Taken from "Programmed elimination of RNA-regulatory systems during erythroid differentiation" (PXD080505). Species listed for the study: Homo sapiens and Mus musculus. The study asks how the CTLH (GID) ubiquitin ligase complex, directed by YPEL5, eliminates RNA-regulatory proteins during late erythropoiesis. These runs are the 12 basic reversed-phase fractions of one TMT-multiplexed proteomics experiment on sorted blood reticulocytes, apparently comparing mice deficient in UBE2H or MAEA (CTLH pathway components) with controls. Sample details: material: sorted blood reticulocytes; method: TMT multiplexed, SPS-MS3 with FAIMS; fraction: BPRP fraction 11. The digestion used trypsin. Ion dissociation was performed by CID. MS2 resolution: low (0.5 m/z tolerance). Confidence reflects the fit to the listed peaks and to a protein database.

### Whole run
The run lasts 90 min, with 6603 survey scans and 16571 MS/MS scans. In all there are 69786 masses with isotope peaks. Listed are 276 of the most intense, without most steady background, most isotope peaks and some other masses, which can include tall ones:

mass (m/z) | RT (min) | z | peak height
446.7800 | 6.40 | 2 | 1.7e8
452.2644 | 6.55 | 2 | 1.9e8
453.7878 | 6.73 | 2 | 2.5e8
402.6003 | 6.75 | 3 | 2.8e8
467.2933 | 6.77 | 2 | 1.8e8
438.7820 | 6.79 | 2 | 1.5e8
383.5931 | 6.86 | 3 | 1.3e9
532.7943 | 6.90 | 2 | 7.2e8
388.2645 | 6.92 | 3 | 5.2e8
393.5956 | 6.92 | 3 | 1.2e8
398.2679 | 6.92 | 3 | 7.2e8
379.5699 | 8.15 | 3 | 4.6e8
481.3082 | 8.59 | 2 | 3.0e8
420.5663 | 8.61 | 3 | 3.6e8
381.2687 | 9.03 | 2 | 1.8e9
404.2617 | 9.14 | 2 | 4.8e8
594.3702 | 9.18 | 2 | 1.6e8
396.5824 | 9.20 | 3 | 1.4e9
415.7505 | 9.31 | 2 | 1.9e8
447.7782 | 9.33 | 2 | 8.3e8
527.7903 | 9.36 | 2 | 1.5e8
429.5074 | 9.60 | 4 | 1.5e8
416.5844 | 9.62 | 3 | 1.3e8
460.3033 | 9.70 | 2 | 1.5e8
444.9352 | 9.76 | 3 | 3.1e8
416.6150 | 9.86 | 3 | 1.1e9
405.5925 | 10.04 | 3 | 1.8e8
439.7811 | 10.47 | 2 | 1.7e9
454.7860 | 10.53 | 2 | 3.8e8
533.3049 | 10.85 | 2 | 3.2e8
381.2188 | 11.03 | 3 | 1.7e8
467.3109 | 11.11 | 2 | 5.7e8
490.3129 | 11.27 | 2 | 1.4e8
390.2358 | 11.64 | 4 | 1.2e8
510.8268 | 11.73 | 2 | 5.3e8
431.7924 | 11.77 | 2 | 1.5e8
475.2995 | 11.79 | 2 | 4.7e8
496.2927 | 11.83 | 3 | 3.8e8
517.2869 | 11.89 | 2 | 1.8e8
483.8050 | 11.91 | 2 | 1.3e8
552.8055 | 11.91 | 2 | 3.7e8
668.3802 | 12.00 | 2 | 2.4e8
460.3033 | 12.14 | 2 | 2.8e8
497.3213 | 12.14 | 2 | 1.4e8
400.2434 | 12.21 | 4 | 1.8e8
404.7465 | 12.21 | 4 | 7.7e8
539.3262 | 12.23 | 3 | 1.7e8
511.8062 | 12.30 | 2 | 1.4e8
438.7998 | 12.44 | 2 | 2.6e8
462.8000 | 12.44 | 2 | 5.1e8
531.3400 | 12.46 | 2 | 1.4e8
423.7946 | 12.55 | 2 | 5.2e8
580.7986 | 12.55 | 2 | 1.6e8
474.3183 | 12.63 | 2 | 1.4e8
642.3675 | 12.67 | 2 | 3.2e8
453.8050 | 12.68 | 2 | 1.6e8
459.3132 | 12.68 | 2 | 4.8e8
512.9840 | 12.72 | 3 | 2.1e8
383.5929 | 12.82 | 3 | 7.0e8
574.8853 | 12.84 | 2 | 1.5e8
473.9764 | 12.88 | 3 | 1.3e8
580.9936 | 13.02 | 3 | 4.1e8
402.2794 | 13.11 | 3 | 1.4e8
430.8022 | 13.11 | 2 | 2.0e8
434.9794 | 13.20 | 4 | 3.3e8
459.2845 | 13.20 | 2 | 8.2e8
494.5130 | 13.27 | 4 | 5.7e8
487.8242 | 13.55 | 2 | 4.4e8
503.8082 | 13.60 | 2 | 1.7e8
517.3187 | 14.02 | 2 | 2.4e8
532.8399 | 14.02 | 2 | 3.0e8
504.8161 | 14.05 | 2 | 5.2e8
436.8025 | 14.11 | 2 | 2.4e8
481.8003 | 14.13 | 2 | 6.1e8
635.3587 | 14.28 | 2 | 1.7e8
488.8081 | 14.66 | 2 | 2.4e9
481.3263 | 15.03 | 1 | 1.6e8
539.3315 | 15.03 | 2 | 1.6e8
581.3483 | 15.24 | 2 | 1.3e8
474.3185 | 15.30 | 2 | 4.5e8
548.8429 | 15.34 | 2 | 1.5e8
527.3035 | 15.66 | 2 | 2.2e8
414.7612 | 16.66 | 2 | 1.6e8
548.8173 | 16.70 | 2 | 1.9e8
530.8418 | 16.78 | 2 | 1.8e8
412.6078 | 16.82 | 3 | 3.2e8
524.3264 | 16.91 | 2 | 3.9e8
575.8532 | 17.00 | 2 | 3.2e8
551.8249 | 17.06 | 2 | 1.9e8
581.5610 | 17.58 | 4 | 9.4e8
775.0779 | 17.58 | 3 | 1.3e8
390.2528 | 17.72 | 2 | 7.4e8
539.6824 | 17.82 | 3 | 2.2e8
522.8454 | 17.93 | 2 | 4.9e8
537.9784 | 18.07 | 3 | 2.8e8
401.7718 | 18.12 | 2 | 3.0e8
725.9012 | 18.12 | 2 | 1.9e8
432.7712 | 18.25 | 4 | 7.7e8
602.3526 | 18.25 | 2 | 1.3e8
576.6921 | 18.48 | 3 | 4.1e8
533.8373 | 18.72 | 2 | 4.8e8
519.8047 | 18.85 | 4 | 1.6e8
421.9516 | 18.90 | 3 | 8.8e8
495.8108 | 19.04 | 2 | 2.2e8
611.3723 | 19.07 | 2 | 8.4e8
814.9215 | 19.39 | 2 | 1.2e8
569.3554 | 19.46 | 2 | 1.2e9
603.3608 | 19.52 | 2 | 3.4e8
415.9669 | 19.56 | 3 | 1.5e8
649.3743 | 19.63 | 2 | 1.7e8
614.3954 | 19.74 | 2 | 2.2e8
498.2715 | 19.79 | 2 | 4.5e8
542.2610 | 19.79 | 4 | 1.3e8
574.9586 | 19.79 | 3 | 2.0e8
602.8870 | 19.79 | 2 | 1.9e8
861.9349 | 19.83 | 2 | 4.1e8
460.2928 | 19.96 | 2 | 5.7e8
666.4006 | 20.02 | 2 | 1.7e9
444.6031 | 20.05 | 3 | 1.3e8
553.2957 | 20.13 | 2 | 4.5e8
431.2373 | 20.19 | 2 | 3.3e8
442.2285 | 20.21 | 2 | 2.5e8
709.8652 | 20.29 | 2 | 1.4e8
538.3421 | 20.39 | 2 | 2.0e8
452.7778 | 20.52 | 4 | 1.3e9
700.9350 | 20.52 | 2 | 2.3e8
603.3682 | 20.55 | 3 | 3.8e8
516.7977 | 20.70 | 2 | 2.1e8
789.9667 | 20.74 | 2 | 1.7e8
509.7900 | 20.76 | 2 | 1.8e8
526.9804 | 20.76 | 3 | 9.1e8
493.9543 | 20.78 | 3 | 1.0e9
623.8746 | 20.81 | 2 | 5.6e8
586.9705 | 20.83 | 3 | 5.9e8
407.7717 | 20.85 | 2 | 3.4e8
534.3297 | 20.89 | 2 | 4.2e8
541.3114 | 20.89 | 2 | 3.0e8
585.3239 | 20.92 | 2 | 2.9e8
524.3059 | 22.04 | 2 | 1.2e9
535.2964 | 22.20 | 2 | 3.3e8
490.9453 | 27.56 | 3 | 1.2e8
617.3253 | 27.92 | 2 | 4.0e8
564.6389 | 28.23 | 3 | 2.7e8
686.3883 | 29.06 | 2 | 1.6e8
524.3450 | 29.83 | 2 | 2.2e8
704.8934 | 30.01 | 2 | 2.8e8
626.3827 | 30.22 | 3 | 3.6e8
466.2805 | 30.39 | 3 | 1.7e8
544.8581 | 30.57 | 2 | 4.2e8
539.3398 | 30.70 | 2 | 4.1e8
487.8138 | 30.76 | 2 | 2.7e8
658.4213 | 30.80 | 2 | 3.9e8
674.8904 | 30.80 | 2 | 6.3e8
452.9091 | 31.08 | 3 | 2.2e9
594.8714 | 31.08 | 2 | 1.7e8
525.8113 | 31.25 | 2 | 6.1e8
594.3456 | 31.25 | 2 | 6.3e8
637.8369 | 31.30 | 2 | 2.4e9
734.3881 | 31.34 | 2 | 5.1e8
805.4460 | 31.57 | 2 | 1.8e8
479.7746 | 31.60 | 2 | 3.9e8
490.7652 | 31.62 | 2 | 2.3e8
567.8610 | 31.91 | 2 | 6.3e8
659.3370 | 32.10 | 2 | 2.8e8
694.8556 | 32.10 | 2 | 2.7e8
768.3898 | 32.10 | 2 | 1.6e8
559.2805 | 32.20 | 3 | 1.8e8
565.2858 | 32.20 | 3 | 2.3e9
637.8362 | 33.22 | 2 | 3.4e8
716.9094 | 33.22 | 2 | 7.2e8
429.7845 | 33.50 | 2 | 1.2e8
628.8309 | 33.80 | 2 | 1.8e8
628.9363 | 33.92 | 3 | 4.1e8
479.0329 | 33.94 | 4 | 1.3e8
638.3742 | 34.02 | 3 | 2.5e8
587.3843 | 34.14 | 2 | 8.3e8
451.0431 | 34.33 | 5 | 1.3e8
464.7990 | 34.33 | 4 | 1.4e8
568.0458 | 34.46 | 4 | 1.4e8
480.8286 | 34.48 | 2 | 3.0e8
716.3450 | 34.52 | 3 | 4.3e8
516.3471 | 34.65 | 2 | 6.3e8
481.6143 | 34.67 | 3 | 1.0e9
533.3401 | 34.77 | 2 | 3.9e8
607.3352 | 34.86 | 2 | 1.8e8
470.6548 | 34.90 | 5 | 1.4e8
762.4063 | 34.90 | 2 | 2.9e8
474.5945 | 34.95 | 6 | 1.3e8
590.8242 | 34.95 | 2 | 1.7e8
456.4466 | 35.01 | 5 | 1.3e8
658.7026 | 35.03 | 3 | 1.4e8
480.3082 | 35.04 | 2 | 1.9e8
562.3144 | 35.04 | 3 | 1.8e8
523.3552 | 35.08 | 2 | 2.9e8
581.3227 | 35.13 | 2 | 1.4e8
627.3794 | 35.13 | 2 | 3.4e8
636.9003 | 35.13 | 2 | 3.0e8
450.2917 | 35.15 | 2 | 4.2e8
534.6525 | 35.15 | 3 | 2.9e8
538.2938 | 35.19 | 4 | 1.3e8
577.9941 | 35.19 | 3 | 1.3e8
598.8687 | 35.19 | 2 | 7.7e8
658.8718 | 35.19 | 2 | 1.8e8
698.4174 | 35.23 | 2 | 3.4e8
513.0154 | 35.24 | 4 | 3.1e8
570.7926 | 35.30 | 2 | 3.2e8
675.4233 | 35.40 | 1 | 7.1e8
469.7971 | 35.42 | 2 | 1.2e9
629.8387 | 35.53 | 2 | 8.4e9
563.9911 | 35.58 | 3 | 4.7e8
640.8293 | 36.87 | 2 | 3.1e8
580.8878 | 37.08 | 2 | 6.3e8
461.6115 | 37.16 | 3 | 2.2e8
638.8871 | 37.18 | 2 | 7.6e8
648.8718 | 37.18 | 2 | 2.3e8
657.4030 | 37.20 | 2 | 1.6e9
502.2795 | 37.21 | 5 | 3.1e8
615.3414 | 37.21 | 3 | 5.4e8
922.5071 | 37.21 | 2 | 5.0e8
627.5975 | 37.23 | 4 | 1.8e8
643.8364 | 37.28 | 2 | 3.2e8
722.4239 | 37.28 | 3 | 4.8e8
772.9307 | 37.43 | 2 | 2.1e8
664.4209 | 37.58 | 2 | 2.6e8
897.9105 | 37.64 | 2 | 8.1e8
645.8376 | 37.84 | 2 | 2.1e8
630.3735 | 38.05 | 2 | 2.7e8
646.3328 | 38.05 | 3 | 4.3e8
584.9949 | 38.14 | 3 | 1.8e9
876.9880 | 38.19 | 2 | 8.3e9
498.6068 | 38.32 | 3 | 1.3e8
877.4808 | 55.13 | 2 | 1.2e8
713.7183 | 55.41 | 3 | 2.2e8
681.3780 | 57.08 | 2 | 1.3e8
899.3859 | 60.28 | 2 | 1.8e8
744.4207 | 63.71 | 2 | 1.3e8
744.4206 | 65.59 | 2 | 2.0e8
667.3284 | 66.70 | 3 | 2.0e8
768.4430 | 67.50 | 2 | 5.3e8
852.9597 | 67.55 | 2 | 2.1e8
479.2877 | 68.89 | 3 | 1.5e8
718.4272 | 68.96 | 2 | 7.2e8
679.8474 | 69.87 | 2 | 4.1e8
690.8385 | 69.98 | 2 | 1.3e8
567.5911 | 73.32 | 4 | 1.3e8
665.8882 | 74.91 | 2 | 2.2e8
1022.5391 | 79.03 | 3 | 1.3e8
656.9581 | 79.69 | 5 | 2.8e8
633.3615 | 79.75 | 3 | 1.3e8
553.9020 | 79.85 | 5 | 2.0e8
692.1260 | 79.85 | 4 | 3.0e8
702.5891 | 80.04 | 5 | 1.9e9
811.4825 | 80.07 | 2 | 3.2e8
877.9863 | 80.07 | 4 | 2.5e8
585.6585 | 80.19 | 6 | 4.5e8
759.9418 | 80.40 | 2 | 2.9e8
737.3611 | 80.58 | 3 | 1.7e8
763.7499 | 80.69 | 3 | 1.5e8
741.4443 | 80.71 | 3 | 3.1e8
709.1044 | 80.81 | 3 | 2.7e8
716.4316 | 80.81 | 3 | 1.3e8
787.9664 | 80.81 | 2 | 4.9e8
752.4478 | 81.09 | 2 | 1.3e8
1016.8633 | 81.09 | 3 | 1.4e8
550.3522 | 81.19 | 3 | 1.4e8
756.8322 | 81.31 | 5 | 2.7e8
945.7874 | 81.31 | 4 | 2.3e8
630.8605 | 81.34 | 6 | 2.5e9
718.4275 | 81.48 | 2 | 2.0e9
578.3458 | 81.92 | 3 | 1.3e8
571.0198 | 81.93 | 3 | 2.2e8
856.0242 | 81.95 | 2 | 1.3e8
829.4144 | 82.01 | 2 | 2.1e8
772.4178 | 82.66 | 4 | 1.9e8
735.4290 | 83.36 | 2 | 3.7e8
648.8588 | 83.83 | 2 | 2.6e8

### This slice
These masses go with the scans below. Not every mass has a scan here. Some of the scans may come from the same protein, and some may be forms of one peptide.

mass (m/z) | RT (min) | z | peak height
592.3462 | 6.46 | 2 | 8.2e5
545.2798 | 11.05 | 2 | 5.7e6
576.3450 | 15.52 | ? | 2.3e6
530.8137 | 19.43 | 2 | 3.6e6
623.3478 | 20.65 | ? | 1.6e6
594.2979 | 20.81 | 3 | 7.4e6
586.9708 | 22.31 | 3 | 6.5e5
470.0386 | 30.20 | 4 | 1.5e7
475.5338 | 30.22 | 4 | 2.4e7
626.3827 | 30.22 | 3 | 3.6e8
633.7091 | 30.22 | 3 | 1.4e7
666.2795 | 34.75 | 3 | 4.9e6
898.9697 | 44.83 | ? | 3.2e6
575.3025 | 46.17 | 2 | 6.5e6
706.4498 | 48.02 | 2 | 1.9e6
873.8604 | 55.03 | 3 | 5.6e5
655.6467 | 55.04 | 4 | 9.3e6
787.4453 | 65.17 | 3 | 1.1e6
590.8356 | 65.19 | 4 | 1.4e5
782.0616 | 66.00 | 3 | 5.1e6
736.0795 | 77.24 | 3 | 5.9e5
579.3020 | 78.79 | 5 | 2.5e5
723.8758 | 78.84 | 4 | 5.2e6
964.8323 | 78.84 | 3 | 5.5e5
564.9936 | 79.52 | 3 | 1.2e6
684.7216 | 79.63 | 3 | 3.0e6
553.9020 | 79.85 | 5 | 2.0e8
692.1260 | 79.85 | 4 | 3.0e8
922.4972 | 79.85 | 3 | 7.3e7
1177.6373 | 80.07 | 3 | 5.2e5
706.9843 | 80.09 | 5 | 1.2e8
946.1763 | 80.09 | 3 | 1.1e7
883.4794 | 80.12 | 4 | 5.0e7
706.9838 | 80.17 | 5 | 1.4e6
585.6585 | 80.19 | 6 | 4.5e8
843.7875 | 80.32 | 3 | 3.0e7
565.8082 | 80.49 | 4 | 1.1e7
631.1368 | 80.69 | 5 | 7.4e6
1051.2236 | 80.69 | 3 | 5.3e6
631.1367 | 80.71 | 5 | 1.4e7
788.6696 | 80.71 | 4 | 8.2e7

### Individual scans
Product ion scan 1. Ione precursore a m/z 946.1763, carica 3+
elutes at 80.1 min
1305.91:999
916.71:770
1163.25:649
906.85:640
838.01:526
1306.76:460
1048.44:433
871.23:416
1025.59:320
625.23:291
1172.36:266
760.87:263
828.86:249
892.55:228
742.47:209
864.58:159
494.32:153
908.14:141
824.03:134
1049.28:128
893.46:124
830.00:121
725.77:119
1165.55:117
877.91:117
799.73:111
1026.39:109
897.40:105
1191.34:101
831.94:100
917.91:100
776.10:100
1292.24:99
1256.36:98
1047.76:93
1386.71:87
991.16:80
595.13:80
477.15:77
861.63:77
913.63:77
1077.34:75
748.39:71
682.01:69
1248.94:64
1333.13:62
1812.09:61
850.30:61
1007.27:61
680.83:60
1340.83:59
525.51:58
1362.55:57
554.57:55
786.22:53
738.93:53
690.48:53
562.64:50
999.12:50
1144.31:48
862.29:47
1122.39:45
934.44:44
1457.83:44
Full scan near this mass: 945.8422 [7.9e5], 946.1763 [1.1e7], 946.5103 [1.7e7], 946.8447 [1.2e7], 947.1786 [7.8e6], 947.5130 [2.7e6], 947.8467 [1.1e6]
Proposed peptide: (tmt)-LLSHC(cam)LLVTLASHHPADFTPAVHA (99%)
From: Hemoglobin subunit alpha (Hba, P01942) (or a close relative)
Ions assigned:
ion	m/z
b22²⁺	1305.91
b23³⁺	916.71
b19-H2O²⁺	1163.25
b14²⁺	906.85
b13²⁺ or b21³⁺	838.01
b17²⁺	1048.44
b22³⁺	871.23
y10	1025.59
b19²⁺	1172.36
y7	742.47
y5	494.32
b8	1165.55
y22²⁺	1191.34
b21²⁺	1256.36
y13	1386.71
b14	1812.09
b3-H2O	525.51
y15²⁺	786.22
b10²⁺	690.48
y19²⁺	999.12
y14	1457.83

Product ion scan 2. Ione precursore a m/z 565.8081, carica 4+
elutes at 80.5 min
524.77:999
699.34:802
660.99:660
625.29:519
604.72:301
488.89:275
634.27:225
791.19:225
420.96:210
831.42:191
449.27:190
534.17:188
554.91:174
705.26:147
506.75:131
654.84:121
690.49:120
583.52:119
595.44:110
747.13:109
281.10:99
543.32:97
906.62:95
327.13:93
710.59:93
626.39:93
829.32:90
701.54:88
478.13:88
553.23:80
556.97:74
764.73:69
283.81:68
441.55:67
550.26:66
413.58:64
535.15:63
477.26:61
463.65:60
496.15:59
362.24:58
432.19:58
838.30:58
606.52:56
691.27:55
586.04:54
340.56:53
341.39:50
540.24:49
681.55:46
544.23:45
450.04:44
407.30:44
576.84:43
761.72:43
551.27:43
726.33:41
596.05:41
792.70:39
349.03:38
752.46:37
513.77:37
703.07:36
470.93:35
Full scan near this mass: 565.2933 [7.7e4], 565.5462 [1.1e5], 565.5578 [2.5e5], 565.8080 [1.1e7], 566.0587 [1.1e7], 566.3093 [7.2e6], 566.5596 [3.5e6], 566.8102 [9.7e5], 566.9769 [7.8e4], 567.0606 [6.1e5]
Relative to scan 1, the neutral mass is about 576.30 Da lighter. The peaks in common include that scan's b10²⁺ and b14²⁺. Shifted by that mass: scan 1's y10 to 449.27 (y4 here).
Proposed peptide: (tmt)-LLSHC(cam)LLVTLASHHPADF (99%)
From: Hemoglobin subunit alpha (Hba, P01942) (or a close relative)
Ions assigned:
ion	m/z
b17³⁺	699.34
b16³⁺	660.99
b14³⁺	604.72
y9-H2O²⁺	488.89
b9²⁺ or y17-H2O³⁺	634.27
y14²⁺	791.19
b5²⁺	420.96
y4	449.27
b7²⁺	534.17
y6-H2O	705.26
b10²⁺	690.49
b8²⁺	583.52
y2	281.10
b3	543.32
b14²⁺	906.62
b3+i	544.23

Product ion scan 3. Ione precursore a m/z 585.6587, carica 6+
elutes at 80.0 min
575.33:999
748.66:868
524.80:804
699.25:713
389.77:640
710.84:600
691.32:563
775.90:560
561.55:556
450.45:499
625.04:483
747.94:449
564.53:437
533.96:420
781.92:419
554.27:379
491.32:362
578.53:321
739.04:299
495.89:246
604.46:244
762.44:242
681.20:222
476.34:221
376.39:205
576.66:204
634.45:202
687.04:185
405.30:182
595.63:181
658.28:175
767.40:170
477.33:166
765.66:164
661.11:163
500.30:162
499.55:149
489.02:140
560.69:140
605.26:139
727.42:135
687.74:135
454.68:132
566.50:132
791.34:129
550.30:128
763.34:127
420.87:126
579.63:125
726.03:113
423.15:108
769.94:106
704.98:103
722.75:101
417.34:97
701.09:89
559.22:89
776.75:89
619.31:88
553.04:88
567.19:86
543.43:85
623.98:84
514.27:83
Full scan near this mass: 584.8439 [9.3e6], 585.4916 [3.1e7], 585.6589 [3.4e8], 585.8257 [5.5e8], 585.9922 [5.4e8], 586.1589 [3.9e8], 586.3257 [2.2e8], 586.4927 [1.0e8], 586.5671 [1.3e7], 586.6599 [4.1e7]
Relative to scan 2, this peptide measures about 1248.71 Da heavier. The peaks in common include that scan's b3, b7²⁺ and b17³⁺.
Proposed peptide: (tmt)-LLSHC(cam)LLVTLASHHPADFTPAVHASLDK(tmt) (99%)
From: Hemoglobin subunit alpha (Hba, P01942) (or a close relative)
Ions assigned:
ion	m/z
b17³⁺	699.25
y18³⁺	710.84
y4	691.32
b7²⁺	533.96
y2	491.32
y3	604.46
y5	762.44
y1	376.39
y5+i	763.34
b3	543.43

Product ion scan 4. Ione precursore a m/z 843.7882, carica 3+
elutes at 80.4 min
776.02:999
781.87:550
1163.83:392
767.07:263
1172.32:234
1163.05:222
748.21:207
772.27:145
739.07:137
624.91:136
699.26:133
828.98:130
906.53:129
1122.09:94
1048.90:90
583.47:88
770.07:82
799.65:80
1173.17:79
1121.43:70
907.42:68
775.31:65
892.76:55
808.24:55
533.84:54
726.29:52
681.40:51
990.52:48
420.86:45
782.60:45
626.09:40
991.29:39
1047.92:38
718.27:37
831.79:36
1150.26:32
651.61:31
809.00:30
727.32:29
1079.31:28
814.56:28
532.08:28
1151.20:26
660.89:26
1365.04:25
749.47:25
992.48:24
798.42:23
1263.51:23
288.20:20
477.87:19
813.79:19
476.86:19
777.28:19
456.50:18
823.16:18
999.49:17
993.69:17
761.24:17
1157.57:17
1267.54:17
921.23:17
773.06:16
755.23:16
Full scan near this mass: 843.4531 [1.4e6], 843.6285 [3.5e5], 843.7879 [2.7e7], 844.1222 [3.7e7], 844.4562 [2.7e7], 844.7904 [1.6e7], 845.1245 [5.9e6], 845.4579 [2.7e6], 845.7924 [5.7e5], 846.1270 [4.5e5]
Compared with scan 2, this peptide measures about 269.14 Da heavier. Shared peaks include scan 2's b5²⁺, b7²⁺, b8²⁺, b14²⁺ and b17³⁺. Moved by the same mass: scan 2's y4 to 718.27 (y7 here).
Proposed peptide: (tmt)-LLSHC(cam)LLVTLASHHPADFTPA (99%)
From: Hemoglobin subunit alpha (Hba, P01942) (or a close relative)
Ions assigned:
ion	m/z
b19-H2O³⁺	776.02
b19³⁺	781.87
b19²⁺	1172.32
b19-H2O²⁺	1163.05
b18³⁺	748.21
b9-H2O²⁺	624.91
b17³⁺	699.26
b13-H2O²⁺	828.98
b14²⁺	906.53
b18²⁺	1122.09
b8²⁺	583.47
b7²⁺	533.84
b10-H2O²⁺	681.40
b16²⁺	990.52
b5²⁺	420.86
y7	718.27
y10	1079.31
y12	1263.51

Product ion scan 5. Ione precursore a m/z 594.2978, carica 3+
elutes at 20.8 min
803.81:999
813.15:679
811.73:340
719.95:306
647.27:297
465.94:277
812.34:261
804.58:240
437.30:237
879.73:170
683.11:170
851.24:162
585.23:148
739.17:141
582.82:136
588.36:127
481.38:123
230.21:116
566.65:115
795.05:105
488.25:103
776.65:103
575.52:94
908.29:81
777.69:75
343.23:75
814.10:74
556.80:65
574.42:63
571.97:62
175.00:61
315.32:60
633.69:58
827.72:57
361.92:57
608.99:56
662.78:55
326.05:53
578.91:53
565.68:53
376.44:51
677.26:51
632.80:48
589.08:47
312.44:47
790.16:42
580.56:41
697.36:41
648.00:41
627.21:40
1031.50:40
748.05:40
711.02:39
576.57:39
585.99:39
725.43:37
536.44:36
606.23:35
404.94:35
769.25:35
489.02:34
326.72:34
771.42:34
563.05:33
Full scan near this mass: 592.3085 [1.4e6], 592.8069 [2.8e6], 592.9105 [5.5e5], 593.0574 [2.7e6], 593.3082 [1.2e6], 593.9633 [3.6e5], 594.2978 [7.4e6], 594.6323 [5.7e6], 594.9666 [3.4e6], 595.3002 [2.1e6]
Proposed peptide: (tmt)-IGGHGAEYGAEALER with a sodium ion in place of a proton (+21.982 Da); the site is not settled (90%)
From: Hemoglobin subunit alpha (Hba, P01942) (or a close relative)
Ions assigned:
ion	m/z
b14²⁺	803.81
y14²⁺	719.95
b11²⁺	647.27
y8²⁺	465.94
b12²⁺	683.11
b7	851.24
y11-H2O²⁺	585.23
b13²⁺	739.17
precursor-H2O³⁺	588.36
b14-H2O²⁺	795.05
y4	488.25
b1	343.23
b10²⁺	571.97
y1	175.00
a1	315.32
y12²⁺	662.78
y10²⁺	565.68
b9²⁺	536.44

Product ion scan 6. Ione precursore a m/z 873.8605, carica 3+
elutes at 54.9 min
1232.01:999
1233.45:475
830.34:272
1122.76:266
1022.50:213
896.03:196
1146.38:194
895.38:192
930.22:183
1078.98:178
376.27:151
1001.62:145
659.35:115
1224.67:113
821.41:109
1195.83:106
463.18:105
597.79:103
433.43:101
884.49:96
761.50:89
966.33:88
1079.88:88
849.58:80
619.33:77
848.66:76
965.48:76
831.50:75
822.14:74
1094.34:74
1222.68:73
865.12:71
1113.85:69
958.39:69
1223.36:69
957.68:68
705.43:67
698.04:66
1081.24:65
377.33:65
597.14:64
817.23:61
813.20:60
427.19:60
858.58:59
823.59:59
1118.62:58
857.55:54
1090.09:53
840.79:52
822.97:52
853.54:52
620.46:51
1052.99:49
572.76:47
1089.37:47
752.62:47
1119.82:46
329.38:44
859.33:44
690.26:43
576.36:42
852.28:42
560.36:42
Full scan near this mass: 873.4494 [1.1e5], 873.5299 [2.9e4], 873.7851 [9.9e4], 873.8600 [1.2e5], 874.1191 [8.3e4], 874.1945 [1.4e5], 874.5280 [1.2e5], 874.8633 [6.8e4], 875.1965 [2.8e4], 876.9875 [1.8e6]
Proposed peptide: (tmt)-VLSGEDK(tmt)SNIK(tmt)AAWGK(tmt) (99%)
From: Hemoglobin subunit alpha (Hba, P01942) (or a close relative)
Ions assigned:
ion	m/z
y7	1232.01
b6	830.34
b15²⁺	1122.76
y10²⁺	896.03
y15²⁺	1146.38
b11²⁺	930.22
y1	376.27
y10³⁺	597.79
y2	433.43
y5	761.50
y3	619.33
b6+i	831.50
b14²⁺	1094.34
y6	1118.62
b1	329.38

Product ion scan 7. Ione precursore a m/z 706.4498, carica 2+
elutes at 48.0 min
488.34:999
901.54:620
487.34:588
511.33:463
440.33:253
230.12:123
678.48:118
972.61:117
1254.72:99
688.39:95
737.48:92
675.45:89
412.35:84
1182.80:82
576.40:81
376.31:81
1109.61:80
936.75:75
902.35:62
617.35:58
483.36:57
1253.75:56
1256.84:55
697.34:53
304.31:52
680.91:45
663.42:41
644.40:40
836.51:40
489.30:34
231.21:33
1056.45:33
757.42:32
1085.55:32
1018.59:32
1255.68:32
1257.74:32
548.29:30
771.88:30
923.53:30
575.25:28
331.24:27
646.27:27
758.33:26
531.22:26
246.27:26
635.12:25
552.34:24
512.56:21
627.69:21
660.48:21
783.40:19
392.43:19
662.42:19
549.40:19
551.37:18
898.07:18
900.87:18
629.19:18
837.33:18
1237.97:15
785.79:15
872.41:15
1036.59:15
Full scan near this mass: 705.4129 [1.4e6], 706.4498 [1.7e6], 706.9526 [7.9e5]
Proposed peptide: (tmt)-PLAPEVSIK(tmt) (99%)
From: Multifunctional protein CAD (Cad, B2RQC6)
Ions assigned:
ion	m/z
y6	901.54
b3	511.33
b2	440.33
y7	972.61
b5	737.48
y4	675.45
a2	412.35
y3	576.40
y1	376.31
y6+i	902.35
a3	483.36
b6	836.51
y8	1085.55
b8-H2O	1018.59
b7	923.53
b6+i	837.33
b8	1036.59

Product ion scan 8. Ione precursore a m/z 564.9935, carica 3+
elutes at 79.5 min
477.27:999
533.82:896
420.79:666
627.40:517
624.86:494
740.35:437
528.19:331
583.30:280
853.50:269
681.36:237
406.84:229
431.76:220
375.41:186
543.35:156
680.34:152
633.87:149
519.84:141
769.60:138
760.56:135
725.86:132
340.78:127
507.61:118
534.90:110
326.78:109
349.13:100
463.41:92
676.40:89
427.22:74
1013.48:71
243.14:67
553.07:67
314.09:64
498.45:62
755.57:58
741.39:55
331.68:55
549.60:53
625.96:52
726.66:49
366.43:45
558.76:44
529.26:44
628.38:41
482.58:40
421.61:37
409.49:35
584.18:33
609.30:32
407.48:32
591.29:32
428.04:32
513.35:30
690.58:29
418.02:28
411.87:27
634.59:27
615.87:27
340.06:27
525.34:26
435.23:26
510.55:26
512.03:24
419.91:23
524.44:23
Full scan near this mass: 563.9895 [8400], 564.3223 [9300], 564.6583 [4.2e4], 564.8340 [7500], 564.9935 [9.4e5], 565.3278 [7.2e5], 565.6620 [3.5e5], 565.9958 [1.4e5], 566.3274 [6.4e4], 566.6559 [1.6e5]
Relative to scan 2, the neutral mass is about 567.24 Da lighter. Shared peaks include that scan's b3, b5²⁺, b7²⁺ and b8²⁺. Moved by the same mass, divided by the ion's charge: scan 2's y14²⁺ to 507.61 (y9²⁺ here).
Proposed peptide: (tmt)-LLSHC(cam)LLVTLASH (99%)
From: Hemoglobin subunit alpha (Hba, P01942) (or a close relative)
Ions assigned:
ion	m/z
b6²⁺	477.27
b7²⁺	533.82
b5²⁺	420.79
y6	627.40
b9-H2O²⁺	624.86
y7	740.35
y5	528.19
b8²⁺	583.30
y8	853.50
b10-H2O²⁺	681.36
b3	543.35
b4	680.34
b9²⁺	633.87
b12²⁺	769.60
b12-H2O²⁺	760.56
b11²⁺	725.86
b4²⁺	340.78
y9²⁺	507.61
y9	1013.48
y2	243.14
y7+i	741.39
y5+i	529.26
y6+i	628.38
y6-H2O	609.30

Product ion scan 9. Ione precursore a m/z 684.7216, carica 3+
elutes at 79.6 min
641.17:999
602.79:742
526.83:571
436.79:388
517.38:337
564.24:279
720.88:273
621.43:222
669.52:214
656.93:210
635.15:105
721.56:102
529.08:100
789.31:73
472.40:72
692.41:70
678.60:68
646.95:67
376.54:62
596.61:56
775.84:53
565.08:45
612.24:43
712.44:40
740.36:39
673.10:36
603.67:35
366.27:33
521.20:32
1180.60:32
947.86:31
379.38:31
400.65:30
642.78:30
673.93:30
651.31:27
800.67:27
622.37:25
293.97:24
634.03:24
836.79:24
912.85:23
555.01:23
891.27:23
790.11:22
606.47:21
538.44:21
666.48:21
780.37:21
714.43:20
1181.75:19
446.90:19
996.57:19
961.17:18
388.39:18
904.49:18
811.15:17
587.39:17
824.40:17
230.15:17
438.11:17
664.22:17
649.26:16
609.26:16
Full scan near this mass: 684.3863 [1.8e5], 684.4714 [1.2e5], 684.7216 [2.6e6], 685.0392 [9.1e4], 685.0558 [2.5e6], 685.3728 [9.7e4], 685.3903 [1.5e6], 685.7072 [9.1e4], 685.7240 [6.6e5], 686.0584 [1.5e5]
Proposed peptide: (tmt)-K(tmt)VADALANAAGHLDDL (99%)
From: a variant or close relative of Hemoglobin subunit alpha (Hba, P01942)
Ions assigned:
ion	m/z
b15³⁺	641.17
b14³⁺	602.79
b12³⁺	526.83
b4²⁺	436.79
b7²⁺ or b13³⁺	564.24
b11²⁺	720.88
b8²⁺	621.43
y6 or b2-NH3	669.52
b9²⁺	656.93
b15-H2O³⁺	635.15
b6²⁺	529.08
b5²⁺	472.40
b10²⁺	692.41
y5	612.24
y7	740.36
y12	1180.60
b3²⁺	379.38
y6-H2O	651.31
y12+i	1181.75
y10	996.57

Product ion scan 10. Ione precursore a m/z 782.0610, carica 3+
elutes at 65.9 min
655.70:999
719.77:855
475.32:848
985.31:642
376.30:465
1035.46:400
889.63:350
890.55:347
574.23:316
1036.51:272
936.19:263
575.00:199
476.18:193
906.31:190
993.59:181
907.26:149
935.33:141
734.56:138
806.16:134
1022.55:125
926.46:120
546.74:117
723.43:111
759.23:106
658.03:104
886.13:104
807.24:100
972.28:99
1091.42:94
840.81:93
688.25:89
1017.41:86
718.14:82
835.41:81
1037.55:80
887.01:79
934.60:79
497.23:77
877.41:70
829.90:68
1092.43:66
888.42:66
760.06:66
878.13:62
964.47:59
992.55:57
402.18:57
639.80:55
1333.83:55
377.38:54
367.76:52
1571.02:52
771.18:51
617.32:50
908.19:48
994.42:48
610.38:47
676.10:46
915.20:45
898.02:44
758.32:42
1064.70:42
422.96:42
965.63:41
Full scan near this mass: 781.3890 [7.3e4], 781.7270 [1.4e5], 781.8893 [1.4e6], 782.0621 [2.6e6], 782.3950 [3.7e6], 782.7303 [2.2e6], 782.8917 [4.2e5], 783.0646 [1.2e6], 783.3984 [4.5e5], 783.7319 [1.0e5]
Proposed peptide: NSVTGGTAAFEPSLDYC(cam)VVK(tmt) (99%)
From: Multifunctional protein CAD (Cad, B2RQC6)
Ions assigned:
ion	m/z
y9²⁺	655.70
y10²⁺	719.77
y2	475.32
b19²⁺	985.31
y1	376.30
b11	1035.46
y3	574.23
b11+i	1036.51
y2+i	476.18
b10	906.31
b18²⁺	935.33
y4	734.56
b16²⁺	806.16
y17²⁺	1022.55
b18-H2O²⁺	926.46
b9	759.23
b14-H2O²⁺	658.03
b17²⁺	886.13
y16²⁺	972.28
b8	688.25
b11-H2O	1017.41
y15-H2O²⁺	934.60
b10-H2O	888.42
b9+i	760.06
b4	402.18
y1+i	377.38
y4²⁺	367.76
b7	617.32
b13²⁺	610.38
y14²⁺	915.20

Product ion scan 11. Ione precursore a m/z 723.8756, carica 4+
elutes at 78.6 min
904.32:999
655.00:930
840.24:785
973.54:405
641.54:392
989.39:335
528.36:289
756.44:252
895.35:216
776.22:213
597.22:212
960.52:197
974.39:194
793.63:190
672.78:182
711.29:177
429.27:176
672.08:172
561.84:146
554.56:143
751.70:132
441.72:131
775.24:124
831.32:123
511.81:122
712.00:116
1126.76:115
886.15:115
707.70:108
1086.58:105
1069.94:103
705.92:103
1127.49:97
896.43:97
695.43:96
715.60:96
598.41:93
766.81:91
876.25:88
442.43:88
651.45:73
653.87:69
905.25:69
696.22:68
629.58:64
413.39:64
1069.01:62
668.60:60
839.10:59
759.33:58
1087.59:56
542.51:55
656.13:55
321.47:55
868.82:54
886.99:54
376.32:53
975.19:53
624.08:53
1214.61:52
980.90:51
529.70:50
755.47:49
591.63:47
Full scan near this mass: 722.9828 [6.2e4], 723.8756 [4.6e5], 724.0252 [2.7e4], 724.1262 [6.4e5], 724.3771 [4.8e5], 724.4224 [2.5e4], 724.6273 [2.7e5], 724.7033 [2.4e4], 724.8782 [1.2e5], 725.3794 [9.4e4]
Proposed peptide: (tmt)-AQVLDC(cam)GLQEQLWPHMESLRPR (99%)
From: Inositol-3-phosphate synthase 1 (Isyna1, Q9JHU9)
Ions assigned:
ion	m/z
y14²⁺	904.32
y10²⁺	655.00
y13²⁺	840.24
b7	973.54
b4	641.54
y16²⁺	989.39
b3	528.36
b5	756.44
y15²⁺	960.52
b7+i	974.39
y11²⁺	711.29
b2	429.27
y9²⁺	561.84
y18³⁺	751.70
y18²⁺	1126.76
b13²⁺	886.15
b8	1086.58
b8+i	1087.59
b9	1214.61

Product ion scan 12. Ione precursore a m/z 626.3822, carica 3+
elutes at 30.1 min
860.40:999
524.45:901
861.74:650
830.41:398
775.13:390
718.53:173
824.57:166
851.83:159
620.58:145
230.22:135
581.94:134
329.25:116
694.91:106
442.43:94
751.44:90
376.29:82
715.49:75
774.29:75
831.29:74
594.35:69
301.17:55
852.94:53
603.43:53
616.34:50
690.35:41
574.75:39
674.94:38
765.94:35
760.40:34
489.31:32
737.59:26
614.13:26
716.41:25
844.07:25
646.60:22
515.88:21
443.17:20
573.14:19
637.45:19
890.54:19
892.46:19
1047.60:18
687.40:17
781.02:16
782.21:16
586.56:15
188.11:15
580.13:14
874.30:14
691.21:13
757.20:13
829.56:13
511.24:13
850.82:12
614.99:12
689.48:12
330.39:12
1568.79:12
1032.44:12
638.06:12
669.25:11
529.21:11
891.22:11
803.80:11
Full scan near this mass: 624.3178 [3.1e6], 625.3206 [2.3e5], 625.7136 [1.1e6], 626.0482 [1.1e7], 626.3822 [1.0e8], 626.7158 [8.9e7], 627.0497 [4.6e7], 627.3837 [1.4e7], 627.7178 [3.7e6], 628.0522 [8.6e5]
Relative to scan 6, this peptide measures about 742.43 Da lighter. Recurring here: that scan's b1, b6 and y1. Shifted by that mass, divided by the ion's charge: scan 6's b15²⁺ to 751.44 (b10²⁺ here), y7 to 489.31 (y2 here), y10²⁺ to 524.45 (y5²⁺ here), y15²⁺ to 775.13 (y10²⁺ here).
Proposed peptide: (tmt)-VLSGEDK(tmt)SNIK(tmt) (99%)
From: Hemoglobin subunit alpha (Hba, P01942) (or a close relative)
Ions assigned:
ion	m/z
y5²⁺	524.45
b6	830.41
y10²⁺	775.13
y9²⁺	718.53
precursor-H2O³⁺	620.58
y6²⁺	581.94
b1	329.25
b9²⁺	694.91
b2	442.43
b10²⁺	751.44
y1	376.29
b5	715.49
b6+i	831.29
b7²⁺	594.35
a1	301.17
y3	603.43
y4	690.35
y8²⁺	674.94
y10-H2O²⁺	765.94
y2	489.31
b5+i	716.41
y7²⁺	646.60
y4+i	691.21

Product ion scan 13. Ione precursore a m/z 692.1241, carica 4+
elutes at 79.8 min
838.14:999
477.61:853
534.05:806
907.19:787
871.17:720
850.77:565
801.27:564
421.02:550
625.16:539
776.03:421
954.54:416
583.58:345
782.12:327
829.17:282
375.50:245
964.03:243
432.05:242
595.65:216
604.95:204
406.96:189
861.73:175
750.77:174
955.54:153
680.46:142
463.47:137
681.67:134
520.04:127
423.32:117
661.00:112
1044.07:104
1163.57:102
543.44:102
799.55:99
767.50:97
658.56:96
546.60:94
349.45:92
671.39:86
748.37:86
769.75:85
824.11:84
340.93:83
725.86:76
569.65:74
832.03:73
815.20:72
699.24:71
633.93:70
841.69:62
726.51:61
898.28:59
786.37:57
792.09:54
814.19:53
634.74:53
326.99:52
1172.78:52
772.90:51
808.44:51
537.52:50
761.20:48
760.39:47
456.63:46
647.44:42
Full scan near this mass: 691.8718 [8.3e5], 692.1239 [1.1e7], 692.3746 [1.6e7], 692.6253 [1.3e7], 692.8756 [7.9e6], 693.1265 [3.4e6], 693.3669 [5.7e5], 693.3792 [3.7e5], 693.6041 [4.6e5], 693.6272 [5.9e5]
Against scan 1, the neutral mass is about 71.04 Da lighter. The peaks in common include scan 1's b22³⁺. Moved by the same mass, divided by the ion's charge: scan 1's y5 to 423.32 (y4 here), y7 to 671.39 (y6 here), y10 to 954.54 (y9 here), y15²⁺ to 750.77 (y14²⁺ here).
Proposed peptide: (tmt)-LLSHC(cam)LLVTLASHHPADFTPAVH (99%)
From: Hemoglobin subunit alpha (Hba, P01942) (or a close relative)
Ions assigned:
ion	m/z
b13²⁺	838.14
b6²⁺ or y9²⁺	477.61
b7²⁺	534.05
y17²⁺	907.19
b22³⁺	871.17
y16²⁺	850.77
y15²⁺	801.27
b5²⁺	421.02
y9	954.54
b8²⁺	583.58
b19³⁺	782.12
b13-H2O²⁺	829.17
b14³⁺ or y17³⁺	604.95
y14²⁺	750.77
y9+i	955.54
b4	680.46
y4	423.32
b16³⁺	661.00
b3	543.44
y12²⁺	658.56
y10²⁺	546.60
y6	671.39
b18³⁺	748.37
b12²⁺	769.75
b4²⁺	340.93
b11²⁺	725.86
b9²⁺	633.93
y7	786.37
y15-H2O²⁺	792.09

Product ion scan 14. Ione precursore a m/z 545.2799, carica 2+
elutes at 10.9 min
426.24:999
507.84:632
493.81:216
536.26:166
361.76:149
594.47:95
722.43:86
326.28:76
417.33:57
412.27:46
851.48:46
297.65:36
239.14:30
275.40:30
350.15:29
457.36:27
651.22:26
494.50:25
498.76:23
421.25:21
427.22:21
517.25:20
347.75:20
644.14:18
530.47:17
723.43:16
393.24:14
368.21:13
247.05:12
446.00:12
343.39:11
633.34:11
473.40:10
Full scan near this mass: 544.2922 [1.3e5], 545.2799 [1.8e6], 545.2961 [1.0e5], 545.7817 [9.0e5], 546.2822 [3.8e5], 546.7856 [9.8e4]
Proposed peptide: (tmt)-IGGHGAEYG (99%)
From: Hemoglobin subunit alpha (Hba, P01942) (or a close relative)
Ions assigned:
ion	m/z
b7²⁺	426.24
b8²⁺	507.84
precursor-H2O²⁺	536.26
b6²⁺	361.76
b4	594.47
b6	722.43
b5²⁺	326.28
b7	851.48
y2	239.14
y3-H2O	350.15
b3	457.36
y4-H2O	421.25
b6+i	723.43
y3	368.21

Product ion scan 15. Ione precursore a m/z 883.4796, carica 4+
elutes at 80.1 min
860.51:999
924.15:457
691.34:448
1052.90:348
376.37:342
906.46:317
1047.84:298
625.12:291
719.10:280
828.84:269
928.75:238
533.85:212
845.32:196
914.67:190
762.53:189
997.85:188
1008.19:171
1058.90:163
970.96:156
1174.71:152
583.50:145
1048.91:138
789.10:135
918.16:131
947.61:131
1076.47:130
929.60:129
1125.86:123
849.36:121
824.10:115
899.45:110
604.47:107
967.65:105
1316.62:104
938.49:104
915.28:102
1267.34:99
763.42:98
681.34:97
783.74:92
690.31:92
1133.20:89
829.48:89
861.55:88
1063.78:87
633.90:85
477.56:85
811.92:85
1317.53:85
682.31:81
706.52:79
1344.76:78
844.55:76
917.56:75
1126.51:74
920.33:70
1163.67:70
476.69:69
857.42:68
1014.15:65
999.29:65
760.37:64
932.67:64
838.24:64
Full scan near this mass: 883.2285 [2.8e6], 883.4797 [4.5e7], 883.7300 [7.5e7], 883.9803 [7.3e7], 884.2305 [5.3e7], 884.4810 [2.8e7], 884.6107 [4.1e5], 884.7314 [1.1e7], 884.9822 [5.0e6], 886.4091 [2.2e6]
Against scan 3, the neutral mass is about 21.98 Da heavier. Recurring here: that scan's b7²⁺, y1, y3, y4 and y5. Moved by the same mass, divided by the ion's charge: scan 3's b17³⁺ to 706.52.
Proposed peptide: (tmt)-LLSHC(cam)LLVTLASHHPADFTPAVHASLDK(tmt) plus a sodium ion in place of a proton (+21.982 Da), site not determined (90%)
From: Hemoglobin subunit alpha (Hba, P01942) (or a close relative)
Ions assigned:
ion	m/z
y14²⁺ or y22³⁺	860.51
b23³⁺	924.15
y4	691.34
b27³⁺	1052.90
y1	376.37
b14²⁺	906.46
b7²⁺	533.85
b21³⁺	845.32
y5	762.53
y16²⁺	997.85
b8²⁺	583.50
y18²⁺	1076.47
y6	899.45
y3	604.47
b22²⁺	1316.62
b21²⁺	1267.34
y5+i	763.42
y27³⁺	1063.78
b9²⁺	633.90
b6²⁺	477.56
b17³⁺	706.52
b13²⁺	838.24

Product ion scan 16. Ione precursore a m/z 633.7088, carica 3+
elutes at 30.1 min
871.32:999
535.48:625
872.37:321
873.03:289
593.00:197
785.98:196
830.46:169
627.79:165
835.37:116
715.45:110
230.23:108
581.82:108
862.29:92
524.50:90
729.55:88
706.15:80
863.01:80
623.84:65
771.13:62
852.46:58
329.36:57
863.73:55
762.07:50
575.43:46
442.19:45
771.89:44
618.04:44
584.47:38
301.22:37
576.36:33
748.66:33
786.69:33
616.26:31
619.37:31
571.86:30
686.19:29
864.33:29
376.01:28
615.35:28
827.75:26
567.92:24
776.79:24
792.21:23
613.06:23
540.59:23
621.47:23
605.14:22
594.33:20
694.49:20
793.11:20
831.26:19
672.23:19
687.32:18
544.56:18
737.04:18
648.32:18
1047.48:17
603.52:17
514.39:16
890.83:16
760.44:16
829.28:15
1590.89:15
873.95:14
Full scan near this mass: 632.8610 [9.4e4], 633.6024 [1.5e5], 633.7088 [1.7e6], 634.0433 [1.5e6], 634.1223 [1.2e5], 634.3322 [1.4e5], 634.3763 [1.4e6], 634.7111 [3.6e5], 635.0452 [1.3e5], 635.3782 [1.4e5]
Compared with scan 12, this peptide measures about 21.98 Da heavier. Shared peaks include scan 12's b1, b2 and b5. Moved by the same mass, divided by the ion's charge: that scan's b6 to 852.46, b9²⁺ to 706.15, y6²⁺ to 593.00, y8²⁺ to 686.19, y9²⁺ to 729.55.
Proposed peptide: (tmt)-VLSGEDK(tmt)SNIK(tmt) plus a sodium ion in place of a proton (+21.982 Da), site not determined (90%)
From: Hemoglobin subunit alpha (Hba, P01942) (or a close relative)
Ions assigned:
ion	m/z
y6²⁺	593.00
y10²⁺	785.98
precursor-H2O³⁺	627.79
b5	715.45
y5²⁺ or y10³⁺	524.50
y9²⁺	729.55
b9²⁺	706.15
b6	852.46
b1	329.36
b2	442.19
a1	301.22
y8²⁺	686.19

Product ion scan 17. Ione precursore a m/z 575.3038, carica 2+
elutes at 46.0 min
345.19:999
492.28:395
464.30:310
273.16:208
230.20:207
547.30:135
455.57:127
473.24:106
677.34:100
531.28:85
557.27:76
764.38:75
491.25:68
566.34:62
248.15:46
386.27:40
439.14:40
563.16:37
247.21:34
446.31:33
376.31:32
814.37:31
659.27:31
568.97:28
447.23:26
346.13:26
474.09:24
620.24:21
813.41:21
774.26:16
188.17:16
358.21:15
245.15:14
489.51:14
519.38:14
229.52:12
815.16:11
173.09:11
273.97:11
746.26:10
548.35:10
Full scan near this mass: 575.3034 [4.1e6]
Proposed peptide: (ac)-MVLSGEDK(tmt) (99%)
From: Hemoglobin subunit alpha (Hba, P01942) (or a close relative)
Ions assigned:
ion	m/z
b2	273.16
b4	473.24
y4	677.34
y5	764.38
y2	491.25
precursor-H2O²⁺	566.34
b3	386.27
y6²⁺	439.14
y1	376.31
b6	659.27
b4+i	474.09
y3	620.24
a2	245.15

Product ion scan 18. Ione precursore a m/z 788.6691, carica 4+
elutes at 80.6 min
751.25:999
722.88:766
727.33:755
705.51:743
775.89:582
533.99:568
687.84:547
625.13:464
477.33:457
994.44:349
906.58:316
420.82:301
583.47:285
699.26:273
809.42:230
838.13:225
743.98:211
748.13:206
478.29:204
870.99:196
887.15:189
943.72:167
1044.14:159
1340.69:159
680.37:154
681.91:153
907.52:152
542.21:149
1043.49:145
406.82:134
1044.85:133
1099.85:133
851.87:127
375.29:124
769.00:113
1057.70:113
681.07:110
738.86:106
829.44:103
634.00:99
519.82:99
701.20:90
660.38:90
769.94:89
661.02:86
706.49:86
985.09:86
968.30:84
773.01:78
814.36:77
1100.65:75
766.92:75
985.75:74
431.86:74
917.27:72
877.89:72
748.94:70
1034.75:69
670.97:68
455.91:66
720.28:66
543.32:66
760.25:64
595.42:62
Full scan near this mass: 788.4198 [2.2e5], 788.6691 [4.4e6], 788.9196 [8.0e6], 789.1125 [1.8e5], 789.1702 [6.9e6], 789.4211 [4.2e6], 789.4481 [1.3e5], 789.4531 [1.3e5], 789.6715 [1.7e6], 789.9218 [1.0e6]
Relative to scan 1, the neutral mass is about 315.14 Da heavier. The peaks in common include scan 1's b14²⁺. Shifted by that mass, divided by the ion's charge: scan 1's y5 to 809.42 (y8 here), y7 to 1057.70 (y10 here), y10 to 1340.69 (y13 here), y15²⁺ to 943.72 (y18²⁺ here).
Proposed peptide: (tmt)-LLSHC(cam)LLVTLASHHPADFTPAVHASLD (99%)
From: Hemoglobin subunit alpha (Hba, P01942) (or a close relative)
Ions assigned:
ion	m/z
b7²⁺	533.99
b6²⁺	477.33
y19²⁺	994.44
b14²⁺	906.58
b5²⁺	420.82
b8²⁺	583.47
b17³⁺	699.26
y8	809.42
b13²⁺ or b21³⁺	838.13
y17²⁺	887.15
y18²⁺	943.72
y13	1340.69
b4	680.37
y5	542.21
y20²⁺	1043.49
y16²⁺	851.87
y10	1057.70
b9²⁺	634.00
b16³⁺	661.02
y19-H2O²⁺	985.09
b20³⁺	814.36
y17-H2O²⁺	877.89
y20-H2O²⁺	1034.75
y13²⁺	670.97
y9²⁺	455.91

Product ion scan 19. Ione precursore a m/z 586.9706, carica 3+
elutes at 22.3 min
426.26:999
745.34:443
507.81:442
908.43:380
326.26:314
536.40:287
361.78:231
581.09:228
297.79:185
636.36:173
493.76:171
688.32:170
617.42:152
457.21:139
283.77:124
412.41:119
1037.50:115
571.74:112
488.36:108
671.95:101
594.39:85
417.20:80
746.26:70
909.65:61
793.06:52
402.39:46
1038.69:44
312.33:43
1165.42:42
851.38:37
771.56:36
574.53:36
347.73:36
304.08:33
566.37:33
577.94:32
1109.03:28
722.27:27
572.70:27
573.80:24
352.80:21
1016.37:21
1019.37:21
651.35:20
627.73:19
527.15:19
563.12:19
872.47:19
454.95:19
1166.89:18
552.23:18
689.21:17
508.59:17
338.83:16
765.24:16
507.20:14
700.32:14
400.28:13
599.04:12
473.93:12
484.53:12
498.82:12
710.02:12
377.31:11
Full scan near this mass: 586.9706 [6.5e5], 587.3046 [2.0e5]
Relative to scan 5, this peptide measures about 21.98 Da lighter. Recurring here: scan 5's b7, b9²⁺, b10²⁺ and y4. Moved by the same mass, divided by the ion's charge: that scan's b11²⁺ to 636.36, b12²⁺ to 671.95, b14²⁺ to 793.06.
Proposed peptide: (tmt)-IGGHGAEYGAEALER (98%)
From: Hemoglobin subunit alpha (Hba, P01942) (or a close relative)
Ions assigned:
ion	m/z
b7²⁺	426.26
y7	745.34
b8²⁺	507.81
y8	908.43
b5²⁺	326.26
b9²⁺	536.40
b6²⁺	361.78
precursor-H2O³⁺	581.09
b4²⁺	297.79
b11²⁺	636.36
y6	688.32
y5	617.42
b3	457.21
y9	1037.50
b10²⁺	571.74
y4	488.36
b12²⁺	671.95
b4	594.39
y3	417.20
y7+i	746.26
b14²⁺	793.06
y9+i	1038.69
y11	1165.42
b7	851.38
y2	304.08
a4	566.37
b6	722.27
b5	651.35
y6+i	689.21

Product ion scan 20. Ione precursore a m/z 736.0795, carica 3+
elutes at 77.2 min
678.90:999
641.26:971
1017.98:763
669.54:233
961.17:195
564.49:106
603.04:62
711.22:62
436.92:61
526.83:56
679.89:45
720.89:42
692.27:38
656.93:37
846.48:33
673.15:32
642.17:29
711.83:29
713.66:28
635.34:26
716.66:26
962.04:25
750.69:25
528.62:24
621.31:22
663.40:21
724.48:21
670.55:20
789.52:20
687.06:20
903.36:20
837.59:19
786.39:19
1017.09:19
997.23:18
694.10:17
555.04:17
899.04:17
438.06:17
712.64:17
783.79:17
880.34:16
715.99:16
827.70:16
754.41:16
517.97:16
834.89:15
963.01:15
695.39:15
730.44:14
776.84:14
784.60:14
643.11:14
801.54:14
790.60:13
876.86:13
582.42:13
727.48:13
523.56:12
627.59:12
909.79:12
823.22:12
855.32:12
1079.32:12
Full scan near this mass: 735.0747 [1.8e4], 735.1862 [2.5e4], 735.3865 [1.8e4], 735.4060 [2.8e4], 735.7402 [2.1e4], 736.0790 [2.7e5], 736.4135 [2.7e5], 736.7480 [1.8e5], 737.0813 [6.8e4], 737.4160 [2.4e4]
Against scan 9, the neutral mass is about 154.07 Da heavier. Shared peaks include that scan's b4²⁺, b9²⁺, b11²⁺ and b15³⁺.
Proposed peptide: (tmt)-K(tmt)VADALANAAGHLDDLPG (99%)
From: a variant or close relative of Hemoglobin subunit alpha (Hba, P01942)
Ions assigned:
ion	m/z
b16³⁺	678.90
b15³⁺	641.26
b16²⁺	1017.98
b2-NH3	669.54
b15²⁺	961.17
b7²⁺ or b13³⁺	564.49
b4²⁺	436.92
b11²⁺	720.89
b9²⁺	656.93
b2-NH3+i	670.55
b12²⁺	789.52

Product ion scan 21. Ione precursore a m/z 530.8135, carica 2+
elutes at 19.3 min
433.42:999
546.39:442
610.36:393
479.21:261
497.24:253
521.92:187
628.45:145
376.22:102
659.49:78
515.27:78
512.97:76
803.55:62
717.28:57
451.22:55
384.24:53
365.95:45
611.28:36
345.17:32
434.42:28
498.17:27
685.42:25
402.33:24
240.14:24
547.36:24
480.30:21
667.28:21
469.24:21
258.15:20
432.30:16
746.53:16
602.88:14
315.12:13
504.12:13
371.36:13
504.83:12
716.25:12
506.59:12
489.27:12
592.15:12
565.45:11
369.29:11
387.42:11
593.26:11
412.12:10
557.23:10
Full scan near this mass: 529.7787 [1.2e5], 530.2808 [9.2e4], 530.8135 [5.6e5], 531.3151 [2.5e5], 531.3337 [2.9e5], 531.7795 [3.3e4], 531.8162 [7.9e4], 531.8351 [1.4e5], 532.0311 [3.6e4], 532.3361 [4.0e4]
Proposed peptide: EQGSLLGK(tmt) (99%)
From: Multifunctional protein CAD (Cad, B2RQC6)
Ions assigned:
ion	m/z
y2	433.42
y3	546.39
b6-H2O	610.36
b5-H2O	497.24
precursor-H2O²⁺	521.92
b6	628.45
y1	376.22
y4	659.49
b5	515.27
y6	803.55
b4-H2O	384.24
y2+i	434.42
b7	685.42
b2-H2O	240.14
y3+i	547.36
b7-H2O	667.28

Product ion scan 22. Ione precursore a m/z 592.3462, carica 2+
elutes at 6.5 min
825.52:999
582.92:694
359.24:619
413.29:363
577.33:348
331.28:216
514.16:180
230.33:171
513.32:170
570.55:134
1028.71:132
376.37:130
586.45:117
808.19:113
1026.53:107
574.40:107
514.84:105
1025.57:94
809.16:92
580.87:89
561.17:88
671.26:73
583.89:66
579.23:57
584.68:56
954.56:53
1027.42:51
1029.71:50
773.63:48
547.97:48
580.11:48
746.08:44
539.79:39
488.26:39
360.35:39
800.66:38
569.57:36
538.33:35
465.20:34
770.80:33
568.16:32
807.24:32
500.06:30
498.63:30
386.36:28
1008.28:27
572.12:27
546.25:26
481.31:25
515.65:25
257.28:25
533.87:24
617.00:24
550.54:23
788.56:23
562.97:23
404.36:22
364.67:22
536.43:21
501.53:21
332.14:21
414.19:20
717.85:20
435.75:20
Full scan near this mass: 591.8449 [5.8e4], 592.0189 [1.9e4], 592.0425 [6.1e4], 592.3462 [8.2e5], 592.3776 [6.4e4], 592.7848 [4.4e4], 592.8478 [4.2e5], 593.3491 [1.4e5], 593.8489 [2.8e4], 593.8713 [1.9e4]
Proposed peptide: (tmt)-EPGGTHK(tmt) (99%)
From: Multifunctional protein CAD (Cad, B2RQC6)
Ions assigned:
ion	m/z
y6	825.52
precursor-H2O²⁺	582.92
b1	359.24
y6²⁺	413.29
a1	331.28
b3 or y2	513.32
b4	570.55
y1	376.37
b6	808.19
b1+i	360.35

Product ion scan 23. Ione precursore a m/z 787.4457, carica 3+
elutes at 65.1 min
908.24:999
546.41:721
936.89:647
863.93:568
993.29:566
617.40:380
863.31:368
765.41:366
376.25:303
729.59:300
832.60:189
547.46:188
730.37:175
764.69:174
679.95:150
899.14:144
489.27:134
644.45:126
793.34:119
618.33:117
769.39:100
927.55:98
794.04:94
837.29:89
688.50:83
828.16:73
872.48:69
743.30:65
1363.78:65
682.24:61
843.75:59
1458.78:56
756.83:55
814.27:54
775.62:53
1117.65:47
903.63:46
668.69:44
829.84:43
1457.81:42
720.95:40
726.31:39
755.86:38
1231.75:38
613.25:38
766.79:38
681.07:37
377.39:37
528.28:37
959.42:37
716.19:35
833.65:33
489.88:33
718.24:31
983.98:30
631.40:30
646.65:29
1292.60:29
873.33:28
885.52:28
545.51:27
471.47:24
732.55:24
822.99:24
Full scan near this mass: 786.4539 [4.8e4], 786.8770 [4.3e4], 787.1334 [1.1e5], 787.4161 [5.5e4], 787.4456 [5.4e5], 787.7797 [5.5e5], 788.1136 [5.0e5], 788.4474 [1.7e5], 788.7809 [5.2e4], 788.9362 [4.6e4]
Proposed peptide: (tmt)-LGASSENAGTLGAVAGSAAGLK(tmt) (99%)
From: Multifunctional protein CAD (Cad, B2RQC6)
Ions assigned:
ion	m/z
b19²⁺	908.24
y3	546.41
b20²⁺	936.89
b21²⁺	993.29
y4	617.40
b18-H2O²⁺	863.31
b15²⁺	765.41
y1	376.25
b14²⁺	729.59
y7	832.60
y3+i	547.46
b13²⁺	679.95
b19-H2O²⁺	899.14
y2	489.27
b12²⁺	644.45
b16²⁺	793.34
y4+i	618.33
b20-H2O²⁺	927.55
y16²⁺	794.04
b17²⁺	837.29
y5	688.50
b18²⁺	872.48
y6	775.62
b10	1117.65
y8	903.63
b14	1457.81
b15-H2O²⁺	755.86
y1+i	377.39
b8	959.42
y7+i	833.65
b21-H2O²⁺	983.98
y8-H2O	885.52

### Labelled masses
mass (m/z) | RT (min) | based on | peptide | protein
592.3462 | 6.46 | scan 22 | (tmt)-EPGGTHK(tmt) | Cad
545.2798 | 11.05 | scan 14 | (tmt)-IGGHGAEYG | Hba (or a close relative)
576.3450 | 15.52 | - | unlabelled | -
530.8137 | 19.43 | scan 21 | EQGSLLGK(tmt) | Cad
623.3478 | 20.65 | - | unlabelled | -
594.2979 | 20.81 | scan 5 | (tmt)-IGGHGAEYGAEALER, carrying a sodium ion in place of a proton (+21.982 Da) at an undetermined site | Hba (or a close relative)
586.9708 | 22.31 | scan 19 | (tmt)-IGGHGAEYGAEALER | Hba (or a close relative)
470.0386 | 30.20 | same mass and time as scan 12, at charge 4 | (tmt)-VLSGEDK(tmt)SNIK(tmt) | Hba (or a close relative)
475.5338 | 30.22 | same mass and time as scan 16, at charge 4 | (tmt)-VLSGEDK(tmt)SNIK(tmt) with a sodium ion in place of a proton (+21.982 Da) (unlocalised) | Hba (or a close relative)
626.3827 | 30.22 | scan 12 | (tmt)-VLSGEDK(tmt)SNIK(tmt) | Hba (or a close relative)
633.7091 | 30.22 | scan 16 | (tmt)-VLSGEDK(tmt)SNIK(tmt) and a sodium ion in place of a proton (+21.982 Da), position not fixed by the fragments | Hba (or a close relative)
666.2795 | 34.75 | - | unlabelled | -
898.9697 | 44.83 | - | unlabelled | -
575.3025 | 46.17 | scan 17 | (ac)-MVLSGEDK(tmt) | Hba (or a close relative)
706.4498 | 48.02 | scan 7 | (tmt)-PLAPEVSIK(tmt) | Cad
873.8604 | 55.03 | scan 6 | (tmt)-VLSGEDK(tmt)SNIK(tmt)AAWGK(tmt) | Hba (or a close relative)
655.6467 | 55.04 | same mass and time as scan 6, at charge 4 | (tmt)-VLSGEDK(tmt)SNIK(tmt)AAWGK(tmt) | Hba (or a close relative)
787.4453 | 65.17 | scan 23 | (tmt)-LGASSENAGTLGAVAGSAAGLK(tmt) | Cad
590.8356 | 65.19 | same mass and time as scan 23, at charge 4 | (tmt)-LGASSENAGTLGAVAGSAAGLK(tmt) | Cad
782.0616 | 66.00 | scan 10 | NSVTGGTAAFEPSLDYC(cam)VVK(tmt) | Cad
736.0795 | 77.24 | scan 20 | (tmt)-K(tmt)VADALANAAGHLDDLPG | a variant or close relative of Hba
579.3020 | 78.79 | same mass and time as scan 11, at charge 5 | (tmt)-AQVLDC(cam)GLQEQLWPHMESLRPR | Isyna1
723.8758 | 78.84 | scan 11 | (tmt)-AQVLDC(cam)GLQEQLWPHMESLRPR | Isyna1
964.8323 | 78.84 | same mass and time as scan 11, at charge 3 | (tmt)-AQVLDC(cam)GLQEQLWPHMESLRPR | Isyna1
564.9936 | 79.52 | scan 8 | (tmt)-LLSHC(cam)LLVTLASH | Hba (or a close relative)
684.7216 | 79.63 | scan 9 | (tmt)-K(tmt)VADALANAAGHLDDL | a variant or close relative of Hba
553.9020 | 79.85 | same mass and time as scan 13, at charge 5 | (tmt)-LLSHC(cam)LLVTLASHHPADFTPAVH | Hba (or a close relative)
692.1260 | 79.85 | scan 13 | (tmt)-LLSHC(cam)LLVTLASHHPADFTPAVH | Hba (or a close relative)
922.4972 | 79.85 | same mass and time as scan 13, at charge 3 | (tmt)-LLSHC(cam)LLVTLASHHPADFTPAVH | Hba (or a close relative)
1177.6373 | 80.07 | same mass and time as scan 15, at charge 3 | (tmt)-LLSHC(cam)LLVTLASHHPADFTPAVHASLDK(tmt) with a sodium ion in place of a proton (+21.982 Da) (unlocalised) | Hba (or a close relative)
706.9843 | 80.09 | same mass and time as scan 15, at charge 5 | (tmt)-LLSHC(cam)LLVTLASHHPADFTPAVHASLDK(tmt) + a sodium ion in place of a proton (+21.982 Da) (site open) | Hba (or a close relative)
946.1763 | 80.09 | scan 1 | (tmt)-LLSHC(cam)LLVTLASHHPADFTPAVHA | Hba (or a close relative)
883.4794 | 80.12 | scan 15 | (tmt)-LLSHC(cam)LLVTLASHHPADFTPAVHASLDK(tmt) plus a sodium ion in place of a proton (+21.982 Da), site not determined | Hba (or a close relative)
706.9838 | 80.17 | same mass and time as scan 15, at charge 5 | (tmt)-LLSHC(cam)LLVTLASHHPADFTPAVHASLDK(tmt) with a sodium ion in place of a proton (+21.982 Da); the site is not settled | Hba (or a close relative)
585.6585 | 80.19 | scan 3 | (tmt)-LLSHC(cam)LLVTLASHHPADFTPAVHASLDK(tmt) | Hba (or a close relative)
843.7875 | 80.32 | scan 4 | (tmt)-LLSHC(cam)LLVTLASHHPADFTPA | Hba (or a close relative)
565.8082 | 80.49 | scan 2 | (tmt)-LLSHC(cam)LLVTLASHHPADF | Hba (or a close relative)
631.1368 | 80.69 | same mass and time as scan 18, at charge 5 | (tmt)-LLSHC(cam)LLVTLASHHPADFTPAVHASLD | Hba (or a close relative)
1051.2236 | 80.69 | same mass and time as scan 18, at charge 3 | (tmt)-LLSHC(cam)LLVTLASHHPADFTPAVHASLD | Hba (or a close relative)
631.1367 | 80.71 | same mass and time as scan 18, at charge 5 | (tmt)-LLSHC(cam)LLVTLASHHPADFTPAVHASLD | Hba (or a close relative)
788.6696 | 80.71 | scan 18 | (tmt)-LLSHC(cam)LLVTLASHHPADFTPAVHASLD | Hba (or a close relative)

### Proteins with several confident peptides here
- Scans 1, 2, 3, 4, 5, 6, 8, 9, 12, 13, 14, 15, 16, 17, 18, 19 and 20: 14 peptides of Hemoglobin subunit alpha (Hba, P01942) or of its close relatives.
- Scans 7, 10, 21, 22 and 23: 5 peptides of Multifunctional protein CAD (Cad, B2RQC6). These scans cover residues 130-137, 157-165, 720-739, 1476-1482 and 1535-1556 of its 2225 residues.